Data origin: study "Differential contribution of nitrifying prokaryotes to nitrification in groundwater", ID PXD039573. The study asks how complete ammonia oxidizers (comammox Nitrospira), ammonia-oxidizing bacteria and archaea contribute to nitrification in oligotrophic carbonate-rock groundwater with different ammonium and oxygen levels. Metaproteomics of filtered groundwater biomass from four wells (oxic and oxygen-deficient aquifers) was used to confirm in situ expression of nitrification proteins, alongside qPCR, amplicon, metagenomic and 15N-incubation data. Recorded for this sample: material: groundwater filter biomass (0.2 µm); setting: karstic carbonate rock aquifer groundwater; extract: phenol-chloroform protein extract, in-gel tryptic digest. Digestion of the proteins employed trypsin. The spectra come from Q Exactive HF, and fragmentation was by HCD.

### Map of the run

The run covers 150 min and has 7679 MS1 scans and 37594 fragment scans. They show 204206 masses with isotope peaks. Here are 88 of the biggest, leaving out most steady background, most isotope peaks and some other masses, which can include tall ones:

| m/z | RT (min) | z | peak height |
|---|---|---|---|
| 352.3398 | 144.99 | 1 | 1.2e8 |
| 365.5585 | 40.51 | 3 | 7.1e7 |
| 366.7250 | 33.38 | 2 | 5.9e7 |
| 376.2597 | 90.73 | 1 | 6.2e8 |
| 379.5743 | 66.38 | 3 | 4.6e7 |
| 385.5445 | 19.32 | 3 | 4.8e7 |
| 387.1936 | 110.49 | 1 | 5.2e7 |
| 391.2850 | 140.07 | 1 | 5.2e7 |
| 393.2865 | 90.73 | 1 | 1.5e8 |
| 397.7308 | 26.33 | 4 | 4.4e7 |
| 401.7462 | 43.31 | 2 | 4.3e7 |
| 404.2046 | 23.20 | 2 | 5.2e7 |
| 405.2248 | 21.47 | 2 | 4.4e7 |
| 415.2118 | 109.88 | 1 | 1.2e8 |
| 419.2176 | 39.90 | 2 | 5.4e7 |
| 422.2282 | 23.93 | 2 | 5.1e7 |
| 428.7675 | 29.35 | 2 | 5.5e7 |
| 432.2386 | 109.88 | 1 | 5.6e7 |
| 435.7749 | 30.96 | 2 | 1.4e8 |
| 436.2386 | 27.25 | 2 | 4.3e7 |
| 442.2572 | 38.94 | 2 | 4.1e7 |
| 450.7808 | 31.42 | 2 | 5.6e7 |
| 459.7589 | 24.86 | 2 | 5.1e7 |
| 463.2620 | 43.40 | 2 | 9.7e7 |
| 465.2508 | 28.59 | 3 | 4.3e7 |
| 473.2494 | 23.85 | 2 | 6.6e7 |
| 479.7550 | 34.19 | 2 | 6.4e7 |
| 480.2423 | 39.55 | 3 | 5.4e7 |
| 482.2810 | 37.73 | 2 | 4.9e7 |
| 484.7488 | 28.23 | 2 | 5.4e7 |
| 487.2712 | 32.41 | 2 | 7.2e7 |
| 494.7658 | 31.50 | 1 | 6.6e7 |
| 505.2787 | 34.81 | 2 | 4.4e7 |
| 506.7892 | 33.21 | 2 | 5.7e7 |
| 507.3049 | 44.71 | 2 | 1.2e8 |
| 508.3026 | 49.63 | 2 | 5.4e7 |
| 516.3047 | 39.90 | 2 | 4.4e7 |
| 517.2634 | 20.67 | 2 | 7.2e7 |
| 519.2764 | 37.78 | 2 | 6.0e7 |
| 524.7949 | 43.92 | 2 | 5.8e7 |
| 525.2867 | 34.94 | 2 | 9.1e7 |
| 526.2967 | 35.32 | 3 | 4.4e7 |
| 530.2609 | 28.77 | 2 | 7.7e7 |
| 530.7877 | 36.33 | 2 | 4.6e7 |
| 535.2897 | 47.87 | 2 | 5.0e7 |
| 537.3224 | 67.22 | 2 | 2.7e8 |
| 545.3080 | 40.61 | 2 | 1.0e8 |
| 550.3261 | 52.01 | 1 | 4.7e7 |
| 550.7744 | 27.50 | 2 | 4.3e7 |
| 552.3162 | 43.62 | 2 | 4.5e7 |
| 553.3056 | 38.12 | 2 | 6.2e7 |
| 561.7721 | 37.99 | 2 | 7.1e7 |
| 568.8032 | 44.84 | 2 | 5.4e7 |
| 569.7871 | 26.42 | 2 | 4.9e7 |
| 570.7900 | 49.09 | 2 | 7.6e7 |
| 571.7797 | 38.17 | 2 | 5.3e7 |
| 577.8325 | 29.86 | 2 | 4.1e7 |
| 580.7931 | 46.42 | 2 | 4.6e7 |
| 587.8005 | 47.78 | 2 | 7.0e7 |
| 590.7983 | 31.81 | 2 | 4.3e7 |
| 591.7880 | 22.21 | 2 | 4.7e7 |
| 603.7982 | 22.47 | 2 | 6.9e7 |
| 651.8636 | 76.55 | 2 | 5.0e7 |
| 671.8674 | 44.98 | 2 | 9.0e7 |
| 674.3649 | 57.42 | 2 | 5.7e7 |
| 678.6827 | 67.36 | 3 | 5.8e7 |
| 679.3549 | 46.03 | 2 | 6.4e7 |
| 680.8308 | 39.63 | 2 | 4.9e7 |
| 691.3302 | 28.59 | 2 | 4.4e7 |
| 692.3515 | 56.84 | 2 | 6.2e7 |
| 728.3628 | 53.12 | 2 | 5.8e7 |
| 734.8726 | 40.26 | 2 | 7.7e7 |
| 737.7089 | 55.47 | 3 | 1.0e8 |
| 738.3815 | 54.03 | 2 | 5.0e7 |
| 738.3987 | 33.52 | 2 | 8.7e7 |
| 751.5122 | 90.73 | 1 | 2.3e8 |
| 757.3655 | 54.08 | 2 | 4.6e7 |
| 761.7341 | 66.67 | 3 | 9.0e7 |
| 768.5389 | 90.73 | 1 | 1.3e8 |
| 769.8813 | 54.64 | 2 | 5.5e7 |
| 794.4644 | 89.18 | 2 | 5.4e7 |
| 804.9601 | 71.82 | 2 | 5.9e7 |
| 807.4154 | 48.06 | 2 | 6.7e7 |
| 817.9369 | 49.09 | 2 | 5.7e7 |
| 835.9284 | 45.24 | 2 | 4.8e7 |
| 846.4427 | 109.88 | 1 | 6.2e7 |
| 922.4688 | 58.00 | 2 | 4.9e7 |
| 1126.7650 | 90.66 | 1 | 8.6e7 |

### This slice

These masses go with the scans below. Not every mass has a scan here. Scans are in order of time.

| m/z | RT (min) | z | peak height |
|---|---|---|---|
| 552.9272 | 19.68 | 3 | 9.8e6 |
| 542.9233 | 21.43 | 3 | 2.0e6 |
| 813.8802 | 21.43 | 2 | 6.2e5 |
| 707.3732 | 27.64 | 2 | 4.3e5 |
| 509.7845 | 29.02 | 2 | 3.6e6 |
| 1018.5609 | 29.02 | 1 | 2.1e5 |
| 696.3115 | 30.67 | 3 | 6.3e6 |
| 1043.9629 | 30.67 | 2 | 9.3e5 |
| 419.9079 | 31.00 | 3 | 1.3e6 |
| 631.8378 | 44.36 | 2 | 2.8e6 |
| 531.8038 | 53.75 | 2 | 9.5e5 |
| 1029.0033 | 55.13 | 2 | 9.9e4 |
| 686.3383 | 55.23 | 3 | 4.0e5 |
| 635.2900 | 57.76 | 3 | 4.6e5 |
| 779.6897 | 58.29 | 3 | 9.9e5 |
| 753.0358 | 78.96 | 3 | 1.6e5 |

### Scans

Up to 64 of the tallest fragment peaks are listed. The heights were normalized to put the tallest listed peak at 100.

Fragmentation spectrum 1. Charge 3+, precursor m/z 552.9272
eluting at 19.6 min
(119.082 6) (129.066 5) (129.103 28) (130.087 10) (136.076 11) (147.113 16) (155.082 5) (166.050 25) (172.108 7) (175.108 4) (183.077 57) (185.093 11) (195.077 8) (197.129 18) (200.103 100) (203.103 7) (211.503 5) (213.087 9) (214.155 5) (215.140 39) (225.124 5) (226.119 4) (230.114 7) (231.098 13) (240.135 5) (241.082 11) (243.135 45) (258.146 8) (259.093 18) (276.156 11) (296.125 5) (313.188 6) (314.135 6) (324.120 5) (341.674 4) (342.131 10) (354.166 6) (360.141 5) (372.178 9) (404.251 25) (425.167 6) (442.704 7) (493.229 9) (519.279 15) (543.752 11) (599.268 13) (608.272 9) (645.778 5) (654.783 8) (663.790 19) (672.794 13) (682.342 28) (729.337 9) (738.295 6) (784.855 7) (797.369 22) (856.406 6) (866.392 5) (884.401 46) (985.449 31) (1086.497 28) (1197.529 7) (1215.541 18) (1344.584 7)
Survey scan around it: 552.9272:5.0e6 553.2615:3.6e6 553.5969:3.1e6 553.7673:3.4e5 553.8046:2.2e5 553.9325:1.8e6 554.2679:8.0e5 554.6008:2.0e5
Ion assignments: y1-H2O (129.103) | y1-NH3 (130.087) | imm. Y (136.076) | y1 (147.113) | a2 (172.108) | int TT-CO (175.108) | b2-NH3 (183.077) | int TT-H2O (185.093) | b2 (200.103) | int TT (203.103) | int ET-H2O (213.087) | int IE-CO (215.140) | int IE-H2O (225.124) | int ET (231.098) | int EE-H2O (241.082) | int IE (243.135) | y2-H2O (258.146) | int EE (259.093) | y2 (276.156) | b3 (313.188) | y5++ (341.674) | int EET-H2O (342.131) | int IEE-H2O (354.166) | int EET (360.141) | int IEE (372.178) | y3 (404.251) | y7++ (442.704) | y8++ (493.229) | y4 (519.279) | y9++ (543.752) | y10-H2O++ (599.268) | y10++ (608.272) | y11-H2O++ (663.790) | y11++ (672.794) | y5 (682.342) | y12++ (729.337) | y13-NH3++ (784.855) | y6 (797.369) | y7-H2O (866.392) | y7 (884.401) | y8 (985.449) | y9 (1086.497) | y10-H2O (1197.529) | y10 (1215.541) | y11 (1344.584)
Candidate sequences: {"AQIEETTSDYDKEK": "more likely than not, 75%"}

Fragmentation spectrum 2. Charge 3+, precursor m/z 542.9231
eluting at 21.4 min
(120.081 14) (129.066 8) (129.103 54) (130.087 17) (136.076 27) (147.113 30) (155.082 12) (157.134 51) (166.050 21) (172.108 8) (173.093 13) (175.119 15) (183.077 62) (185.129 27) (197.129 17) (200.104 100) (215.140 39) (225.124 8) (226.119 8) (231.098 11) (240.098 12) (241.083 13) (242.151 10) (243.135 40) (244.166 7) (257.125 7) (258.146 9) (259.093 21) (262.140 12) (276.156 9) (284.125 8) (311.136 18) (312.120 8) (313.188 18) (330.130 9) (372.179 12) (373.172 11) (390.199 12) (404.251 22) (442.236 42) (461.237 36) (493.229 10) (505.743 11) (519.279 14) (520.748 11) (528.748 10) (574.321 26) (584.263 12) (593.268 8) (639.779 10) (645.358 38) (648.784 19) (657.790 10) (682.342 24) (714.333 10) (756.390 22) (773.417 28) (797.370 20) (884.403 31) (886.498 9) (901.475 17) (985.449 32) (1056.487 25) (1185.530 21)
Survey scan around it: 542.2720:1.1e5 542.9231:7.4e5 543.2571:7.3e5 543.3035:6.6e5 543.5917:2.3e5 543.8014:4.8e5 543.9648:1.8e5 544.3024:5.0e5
Ion assignments: y1-H2O (129.103) | y1-NH3 (130.087) | imm. Y (136.076) | y1 (147.113) | int AT-H2O (155.082) | a2 (172.108) | int AT (173.093) | b2-NH3 (183.077) | b2 (200.104) | int IE-CO (215.140) | int IE-H2O (225.124) | int EE-CO (231.098) | int EE-H2O (241.083) | int QI (242.151) | int IE (243.135) | y2-H2O (258.146) | int EE (259.093) | y2 (276.156) | int EEA-H2O (312.120) | b3 (313.188) | int EEA (330.130) | int IEE (372.179) | int DKE (373.172) | y3 (404.251) | y8++ (493.229) | y4 (519.279) | y9++ (528.748) | y10-H2O++ (584.263) | y10++ (593.268) | y11-H2O++ (648.784) | y11++ (657.790) | y5 (682.342) | y12++ (714.333) | y6 (797.370) | y7 (884.403) | y8 (985.449) | y9 (1056.487) | y10 (1185.530)
Candidate sequences: {"AQIEEATSDYDKEK": "almost certain, 99%"}

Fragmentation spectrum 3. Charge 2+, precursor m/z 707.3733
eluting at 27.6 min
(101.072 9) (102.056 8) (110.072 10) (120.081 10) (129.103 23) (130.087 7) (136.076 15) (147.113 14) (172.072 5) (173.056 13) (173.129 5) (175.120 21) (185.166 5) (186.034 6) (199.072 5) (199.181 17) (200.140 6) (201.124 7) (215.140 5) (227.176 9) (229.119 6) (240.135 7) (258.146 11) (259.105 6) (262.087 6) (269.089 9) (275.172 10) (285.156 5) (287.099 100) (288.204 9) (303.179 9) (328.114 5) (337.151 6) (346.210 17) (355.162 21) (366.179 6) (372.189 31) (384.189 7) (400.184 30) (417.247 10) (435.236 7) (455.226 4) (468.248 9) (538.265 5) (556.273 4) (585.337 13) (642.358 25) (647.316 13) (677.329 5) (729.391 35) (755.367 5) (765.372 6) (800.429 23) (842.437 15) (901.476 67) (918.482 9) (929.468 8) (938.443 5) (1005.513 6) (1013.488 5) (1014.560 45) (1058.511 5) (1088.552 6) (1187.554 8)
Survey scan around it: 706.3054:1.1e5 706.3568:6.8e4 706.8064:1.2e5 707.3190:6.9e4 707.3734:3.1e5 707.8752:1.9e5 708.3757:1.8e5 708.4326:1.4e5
Ion assignments: imm. Q (101.072) | y1-H2O (129.103) | y1-NH3 (130.087) | y1 (147.113) | int GN (172.072) | b2 (173.056) | int II-CO (199.181) | int IT (215.140) | int II (227.176) | int PAA (240.135) | y2-NH3 (258.146) | a3 (259.105) | b3-H2O (269.089) | y2 (275.172) | int GNI (285.156) | b3 (287.099) | y3 (346.210) | a4 (372.189) | b4 (400.184) | y4 (417.247) | y6 (585.337) | y7 (642.358) | y8 (729.391) | y9 (800.429) | y10 (901.476) | y11 (1014.560)
Candidate sequences: {"DGNIITASGPAAAQK": "almost certain, 99%"}

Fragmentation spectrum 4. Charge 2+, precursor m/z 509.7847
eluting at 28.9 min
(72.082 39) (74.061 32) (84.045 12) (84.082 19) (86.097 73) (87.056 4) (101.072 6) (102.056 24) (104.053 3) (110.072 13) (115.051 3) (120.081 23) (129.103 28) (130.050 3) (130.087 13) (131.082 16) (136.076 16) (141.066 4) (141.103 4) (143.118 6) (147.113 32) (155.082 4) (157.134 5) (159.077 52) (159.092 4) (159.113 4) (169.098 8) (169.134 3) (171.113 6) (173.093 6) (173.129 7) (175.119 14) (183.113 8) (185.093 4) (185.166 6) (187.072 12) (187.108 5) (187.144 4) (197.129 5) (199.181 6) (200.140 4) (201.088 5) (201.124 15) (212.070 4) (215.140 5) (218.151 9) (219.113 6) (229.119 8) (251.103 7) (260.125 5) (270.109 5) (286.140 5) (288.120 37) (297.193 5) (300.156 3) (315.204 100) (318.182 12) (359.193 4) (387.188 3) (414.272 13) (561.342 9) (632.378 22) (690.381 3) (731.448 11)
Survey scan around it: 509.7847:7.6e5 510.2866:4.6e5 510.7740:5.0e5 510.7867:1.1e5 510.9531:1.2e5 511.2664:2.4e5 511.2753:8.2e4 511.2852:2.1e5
Ion assignments: imm. V (72.082) | a1 (74.061) | imm. E-H2O (84.045) | imm. K-NH3 (84.082) | imm. E (102.056) | imm. F (120.081) | y1-H2O (129.103) | y1-NH3 (130.087) | a2 (131.082) | b2-H2O (141.066) | int PA-CO (141.103) | int VA-CO (143.118) | y1 (147.113) | b2 (159.077) | int PA (169.098) | int VP-CO (169.134) | int VA (171.113) | int GE (187.072) | int VP (197.129) | y2-H2O (200.140) | y2-NH3 (201.124) | y2 (218.151) | int AF (219.113) | int EV (229.119) | a3 (260.125) | b3-H2O (270.109) | int GEV (286.140) | b3 (288.120) | y3-H2O (297.193) | int EVA (300.156) | y3 (315.204) | int VAF (318.182) | a4 (359.193) | b4 (387.188) | y4 (414.272) | y5 (561.342) | y6 (632.378) | y7 (731.448)
Candidate sequences: {"TGEVAFVPAK": "almost certain, 99%"}

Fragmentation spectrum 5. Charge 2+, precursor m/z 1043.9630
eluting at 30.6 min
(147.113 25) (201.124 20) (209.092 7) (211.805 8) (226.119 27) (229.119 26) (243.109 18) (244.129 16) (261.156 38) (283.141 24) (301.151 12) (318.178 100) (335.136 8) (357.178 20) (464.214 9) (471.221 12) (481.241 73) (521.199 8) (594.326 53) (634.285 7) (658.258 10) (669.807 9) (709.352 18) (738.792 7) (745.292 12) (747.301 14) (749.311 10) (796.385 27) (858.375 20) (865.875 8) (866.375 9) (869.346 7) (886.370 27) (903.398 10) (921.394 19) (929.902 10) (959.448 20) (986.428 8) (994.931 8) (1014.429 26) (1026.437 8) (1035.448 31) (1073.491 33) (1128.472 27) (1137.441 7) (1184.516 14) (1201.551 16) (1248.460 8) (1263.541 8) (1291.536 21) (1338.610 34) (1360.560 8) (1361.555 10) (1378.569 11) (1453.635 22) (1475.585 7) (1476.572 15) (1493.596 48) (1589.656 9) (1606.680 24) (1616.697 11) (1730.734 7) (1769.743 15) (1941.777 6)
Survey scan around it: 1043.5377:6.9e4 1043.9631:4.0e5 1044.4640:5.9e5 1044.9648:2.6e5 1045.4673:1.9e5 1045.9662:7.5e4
Ion assignments: y1 (147.113) | a2 (201.124) | b2 (229.119) | int QN (243.109) | y2-NH3 (244.129) | y2 (261.156) | y3-NH3 (301.151) | y3 (318.178) | int YGN (335.136) | b3 (357.178) | y4-NH3 (464.214) | b4 (471.221) | y4 (481.241) | int QNYD (521.199) | y5 (594.326) | b5 (634.285) | y11++ (669.807) | y6 (709.352) | b12-NH3++ (738.792) | b12++ (747.301) | b6 (749.311) | y7 (796.385) | a7 (858.375) | y14++ (865.875) | y14++ iso1 (866.375) | b7-NH3 (869.346) | b7 (886.370) | y15-NH3++ (921.394) | y15++ (929.902) | y8 (959.448) | a8 (986.428) | b8 (1014.429) | precursor-NH3++ (1035.448) | y9 (1073.491) | b9 (1128.472) | y10-NH3 (1184.516) | y10 (1201.551) | a10 (1263.541) | b10 (1291.536) | y11 (1338.610) | b11-H2O (1360.560) | b11-H2O iso1 (1361.555) | b11 (1378.569) | y12 (1453.635) | b12-H2O (1475.585) | b12-NH3 (1476.572) | b12 (1493.596) | b13-NH3 (1589.656) | b13 (1606.680) | y13 (1616.697) | y14 (1730.734) | b14 (1769.743)
Candidate sequences: {"VEQNYDHQNYSDLYGNK": "almost certain, 99%"}

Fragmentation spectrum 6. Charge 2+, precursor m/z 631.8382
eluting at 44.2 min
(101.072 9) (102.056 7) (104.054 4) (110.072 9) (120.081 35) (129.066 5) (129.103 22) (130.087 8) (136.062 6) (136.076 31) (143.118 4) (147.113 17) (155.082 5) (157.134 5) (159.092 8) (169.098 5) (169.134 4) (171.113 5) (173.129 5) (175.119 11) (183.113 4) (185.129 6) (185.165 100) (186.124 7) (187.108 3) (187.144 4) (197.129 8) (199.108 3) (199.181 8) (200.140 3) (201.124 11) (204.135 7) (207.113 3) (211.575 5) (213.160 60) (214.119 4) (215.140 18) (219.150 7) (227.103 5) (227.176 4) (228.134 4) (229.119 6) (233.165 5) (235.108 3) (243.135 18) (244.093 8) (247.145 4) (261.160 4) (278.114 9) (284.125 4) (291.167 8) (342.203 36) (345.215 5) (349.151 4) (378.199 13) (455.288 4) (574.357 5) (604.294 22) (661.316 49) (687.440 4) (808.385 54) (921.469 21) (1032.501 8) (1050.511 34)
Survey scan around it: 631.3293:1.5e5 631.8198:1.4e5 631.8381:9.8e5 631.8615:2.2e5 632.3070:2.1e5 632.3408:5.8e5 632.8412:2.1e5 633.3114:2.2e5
Ion assignments: imm. E (102.056) | imm. F (120.081) | y1-H2O (129.103) | y1-NH3 (130.087) | y1 (147.113) | int GP (155.082) | a2 (185.165) | y2-H2O (186.124) | y2-NH3 (187.108) | int PE-CO (199.108) | y2 (204.135) | b2 (213.160) | int IE-CO (215.140) | int PE (227.103) | int IF-CO (233.165) | int IE (243.135) | int IF (261.160) | int GPE (284.125) | y3 (291.167) | b3 (342.203) | y4 (378.199) | b4 (455.288) | y6 (604.294) | y7 (661.316) | y8 (808.385) | y9 (921.469) | y10-H2O (1032.501) | y10 (1050.511)
Candidate sequences: {"VIEIFGPESSGK": "almost certain, 99%"}

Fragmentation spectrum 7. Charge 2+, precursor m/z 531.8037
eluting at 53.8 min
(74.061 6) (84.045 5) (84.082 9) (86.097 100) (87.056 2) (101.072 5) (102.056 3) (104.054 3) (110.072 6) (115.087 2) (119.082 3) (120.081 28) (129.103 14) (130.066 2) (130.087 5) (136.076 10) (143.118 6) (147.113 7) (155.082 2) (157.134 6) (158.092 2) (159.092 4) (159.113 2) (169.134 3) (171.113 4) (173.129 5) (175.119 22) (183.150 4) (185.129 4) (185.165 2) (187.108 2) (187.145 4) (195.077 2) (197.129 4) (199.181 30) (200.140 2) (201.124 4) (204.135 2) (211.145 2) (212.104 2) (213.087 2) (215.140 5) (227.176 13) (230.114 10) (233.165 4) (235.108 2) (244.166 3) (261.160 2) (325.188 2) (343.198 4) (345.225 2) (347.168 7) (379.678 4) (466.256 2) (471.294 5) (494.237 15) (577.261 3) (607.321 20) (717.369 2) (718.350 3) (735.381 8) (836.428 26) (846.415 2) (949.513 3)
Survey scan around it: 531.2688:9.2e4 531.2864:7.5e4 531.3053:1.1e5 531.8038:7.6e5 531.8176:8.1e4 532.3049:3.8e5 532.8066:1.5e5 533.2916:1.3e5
Ion assignments: imm. T (74.061) | imm. Q-NH3 (84.045) | imm. L/I (86.097) | imm. Q (101.072) | imm. F (120.081) | y1-NH3 (158.092) | y1 (175.119) | int IT-CO (187.145) | int IT-H2O (197.129) | a2 (199.181) | int TQ-H2O (212.104) | int IT (215.140) | b2 (227.176) | int TQ (230.114) | int LF-CO (233.165) | int LF (261.160) | int ITQ-H2O (325.188) | int ITQ (343.198) | y3 (347.168) | y8-H2O++ (466.256) | y4 (494.237) | y5 (607.321) | y6-H2O (717.369) | y6-NH3 (718.350) | y6 (735.381) | y7 (836.428) | y8 (949.513)
Candidate sequences: {"LITQLFGDR": "almost certain, 99%"}

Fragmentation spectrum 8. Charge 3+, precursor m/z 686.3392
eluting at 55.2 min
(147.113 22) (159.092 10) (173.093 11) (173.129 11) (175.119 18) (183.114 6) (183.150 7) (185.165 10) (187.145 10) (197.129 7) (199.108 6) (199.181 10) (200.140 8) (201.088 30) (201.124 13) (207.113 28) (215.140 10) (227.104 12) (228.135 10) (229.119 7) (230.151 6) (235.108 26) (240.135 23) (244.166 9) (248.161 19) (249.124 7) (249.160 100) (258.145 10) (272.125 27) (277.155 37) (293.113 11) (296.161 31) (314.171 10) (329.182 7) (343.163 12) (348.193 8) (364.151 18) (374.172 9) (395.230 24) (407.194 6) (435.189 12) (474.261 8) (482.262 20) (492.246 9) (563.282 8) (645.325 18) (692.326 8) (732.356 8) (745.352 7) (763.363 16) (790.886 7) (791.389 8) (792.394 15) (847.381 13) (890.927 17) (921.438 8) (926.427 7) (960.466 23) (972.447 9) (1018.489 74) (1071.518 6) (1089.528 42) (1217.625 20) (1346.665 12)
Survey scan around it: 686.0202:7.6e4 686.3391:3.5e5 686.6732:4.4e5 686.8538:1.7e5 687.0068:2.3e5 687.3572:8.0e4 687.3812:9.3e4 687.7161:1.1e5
Ion assignments: y1 (147.113) | int AE-CO (173.093) | int PE-CO (199.108) | int KA (200.140) | int AE (201.088) | int YA-CO (207.113) | int PE (227.104) | y2-H2O (230.151) | int YA (235.108) | int EK-H2O (240.135) | y2 (248.161) | int FT (249.124) | a2 (249.160) | int EK (258.145) | int AEA (272.125) | b2 (277.155) | int YE (293.113) | int EKA (329.182) | b3 (348.193) | int YAE (364.151) | int PEF (374.172) | y3 (395.230) | int YAEA (435.189) | y4 (482.262) | int AYEK (492.246) | y5 (645.325) | y13++ (790.886) | y13++ iso1 (791.389) | y6 (792.394) | y15++ (890.927) | y7 (921.438) | y8 (1018.489) | y9-H2O (1071.518) | y9 (1089.528) | y10 (1217.625) | y11 (1346.665)
Candidate sequences: {"IYAEAYEKAPEFYSFTK": "almost certain, 99%"}

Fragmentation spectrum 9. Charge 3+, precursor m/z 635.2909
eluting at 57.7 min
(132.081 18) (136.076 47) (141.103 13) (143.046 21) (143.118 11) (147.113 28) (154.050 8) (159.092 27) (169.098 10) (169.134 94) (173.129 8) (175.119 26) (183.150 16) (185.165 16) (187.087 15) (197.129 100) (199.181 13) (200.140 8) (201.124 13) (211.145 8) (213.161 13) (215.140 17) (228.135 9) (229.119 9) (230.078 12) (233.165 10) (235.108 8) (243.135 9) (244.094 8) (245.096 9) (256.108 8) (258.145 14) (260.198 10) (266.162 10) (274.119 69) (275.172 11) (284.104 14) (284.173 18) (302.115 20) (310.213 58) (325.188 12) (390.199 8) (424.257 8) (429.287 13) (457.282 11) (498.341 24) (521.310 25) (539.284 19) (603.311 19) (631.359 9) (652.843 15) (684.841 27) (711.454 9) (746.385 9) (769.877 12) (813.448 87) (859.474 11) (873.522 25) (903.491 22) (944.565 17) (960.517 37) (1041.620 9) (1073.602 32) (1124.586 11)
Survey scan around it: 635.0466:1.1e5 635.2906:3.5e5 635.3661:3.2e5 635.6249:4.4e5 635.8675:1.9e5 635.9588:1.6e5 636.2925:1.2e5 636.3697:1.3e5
Ion assignments: y1 (147.113) | imm. W (159.092) | y2-H2O (266.162) | a2 (274.119) | b2-H2O (284.104) | y2 (284.173) | b2 (302.115) | y5 (631.359) | y11-CH4SO++ (652.843) | y11++ (684.841) | y6 (746.385) | y7 (859.474) | y9 (1124.586)
Candidate sequences: {"DWSM(+15.99)PM(+15.99)HQLDSLFHK": "almost certain, 98%"}

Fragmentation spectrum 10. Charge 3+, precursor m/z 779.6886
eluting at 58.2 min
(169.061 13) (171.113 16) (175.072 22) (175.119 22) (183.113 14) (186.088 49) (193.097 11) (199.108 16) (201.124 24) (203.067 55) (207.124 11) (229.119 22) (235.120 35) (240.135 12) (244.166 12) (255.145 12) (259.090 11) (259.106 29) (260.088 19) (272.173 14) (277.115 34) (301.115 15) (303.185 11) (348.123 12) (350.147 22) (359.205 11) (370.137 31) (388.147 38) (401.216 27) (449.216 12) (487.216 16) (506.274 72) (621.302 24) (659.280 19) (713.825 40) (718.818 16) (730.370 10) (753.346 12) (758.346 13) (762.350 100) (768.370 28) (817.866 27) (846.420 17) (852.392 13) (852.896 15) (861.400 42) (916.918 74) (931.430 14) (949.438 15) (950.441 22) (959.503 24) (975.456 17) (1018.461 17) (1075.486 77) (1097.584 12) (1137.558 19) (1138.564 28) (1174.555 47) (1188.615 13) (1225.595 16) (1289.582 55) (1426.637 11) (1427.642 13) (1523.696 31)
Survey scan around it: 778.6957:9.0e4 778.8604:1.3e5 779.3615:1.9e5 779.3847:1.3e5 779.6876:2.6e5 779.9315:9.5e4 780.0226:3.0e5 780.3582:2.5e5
Ion assignments: int PT-CO (171.113) | a2 (175.072) | y1 (175.119) | int GQ (186.088) | int PT (199.108) | int VE-CO (201.124) | b2 (203.067) | int PH-CO (207.124) | int VE (229.119) | int PH (235.120) | y2-NH3 (255.145) | b3 (260.088) | y2 (272.173) | int DGQ (301.115) | int PHD (350.147) | y3 (359.205) | b4-H2O (370.137) | b4 (388.147) | int PHDV (449.216) | b5 (487.216) | y4 (506.274) | y5 (621.302) | y12++ (713.825) | y13-H2O++ (753.346) | y13++ (762.350) | y6 (768.370) | y15-H2O++ (852.392) | y15-H2O++ iso1 (852.896) | y15++ (861.400) | y16-H2O++ (916.918) | y7 (931.430) | y17++ (975.456) | y8 (1018.461) | y9 (1075.486) | y10 (1174.555) | y11 (1289.582) | y12 (1426.637) | y12 iso1 (1427.642) | y13 (1523.696)
Candidate sequences: {"SDGQVEPTPHDVGSYFDFSPR": "almost certain, 99%"}

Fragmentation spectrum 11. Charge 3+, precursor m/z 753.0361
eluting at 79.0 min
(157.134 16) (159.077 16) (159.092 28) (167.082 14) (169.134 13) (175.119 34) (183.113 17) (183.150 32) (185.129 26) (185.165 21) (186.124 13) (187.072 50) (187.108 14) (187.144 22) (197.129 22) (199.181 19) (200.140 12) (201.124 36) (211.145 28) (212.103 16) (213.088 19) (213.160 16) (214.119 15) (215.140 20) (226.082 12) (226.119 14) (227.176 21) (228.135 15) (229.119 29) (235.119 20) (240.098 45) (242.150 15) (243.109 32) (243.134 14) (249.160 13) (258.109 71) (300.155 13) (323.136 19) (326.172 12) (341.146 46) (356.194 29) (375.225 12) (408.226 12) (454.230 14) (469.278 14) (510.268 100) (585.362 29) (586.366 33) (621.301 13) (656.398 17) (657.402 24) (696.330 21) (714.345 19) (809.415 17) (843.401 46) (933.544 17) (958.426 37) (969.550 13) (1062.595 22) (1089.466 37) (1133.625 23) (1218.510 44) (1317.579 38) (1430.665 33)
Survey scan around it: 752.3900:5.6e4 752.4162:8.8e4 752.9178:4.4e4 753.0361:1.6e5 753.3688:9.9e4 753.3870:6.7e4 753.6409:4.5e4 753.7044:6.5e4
Ion assignments: b2-H2O (240.098) | b2 (258.109) | b3-H2O (341.146) | int LNQ (356.194) | b4-H2O (454.230) | int LNQI (469.278) | y4 (510.268) | y5-H2O (621.301) | b6-H2O (696.330) | b6 (714.345) | b7-H2O (809.415) | y7 (843.401) | y8 (958.426) | y9 (1089.466) | y10 (1218.510) | y11 (1317.579) | y12 (1430.665)
Candidate sequences: {"EQTLNQILVEMDGFEPHEK": "almost certain, 99%"}

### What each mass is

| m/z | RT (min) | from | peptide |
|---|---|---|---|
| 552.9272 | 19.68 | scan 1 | AQIEETTSDYDKEK (uncertain) |
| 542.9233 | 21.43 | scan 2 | AQIEEATSDYDKEK |
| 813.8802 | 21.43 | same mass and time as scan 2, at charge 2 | AQIEEATSDYDKEK |
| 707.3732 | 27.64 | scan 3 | DGNIITASGPAAAQK |
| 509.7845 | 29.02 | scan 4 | TGEVAFVPAK |
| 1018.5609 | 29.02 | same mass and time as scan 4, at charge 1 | TGEVAFVPAK |
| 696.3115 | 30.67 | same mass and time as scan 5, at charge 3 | VEQNYDHQNYSDLYGNK |
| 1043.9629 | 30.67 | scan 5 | VEQNYDHQNYSDLYGNK |
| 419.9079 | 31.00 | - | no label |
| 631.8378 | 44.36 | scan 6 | VIEIFGPESSGK |
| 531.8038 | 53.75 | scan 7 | LITQLFGDR |
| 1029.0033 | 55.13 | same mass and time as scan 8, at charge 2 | IYAEAYEKAPEFYSFTK |
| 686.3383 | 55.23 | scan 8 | IYAEAYEKAPEFYSFTK |
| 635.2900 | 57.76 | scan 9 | DWSM(+15.99)PM(+15.99)HQLDSLFHK |
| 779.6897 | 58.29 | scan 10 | SDGQVEPTPHDVGSYFDFSPR |
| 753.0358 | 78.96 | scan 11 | EQTLNQILVEMDGFEPHEK |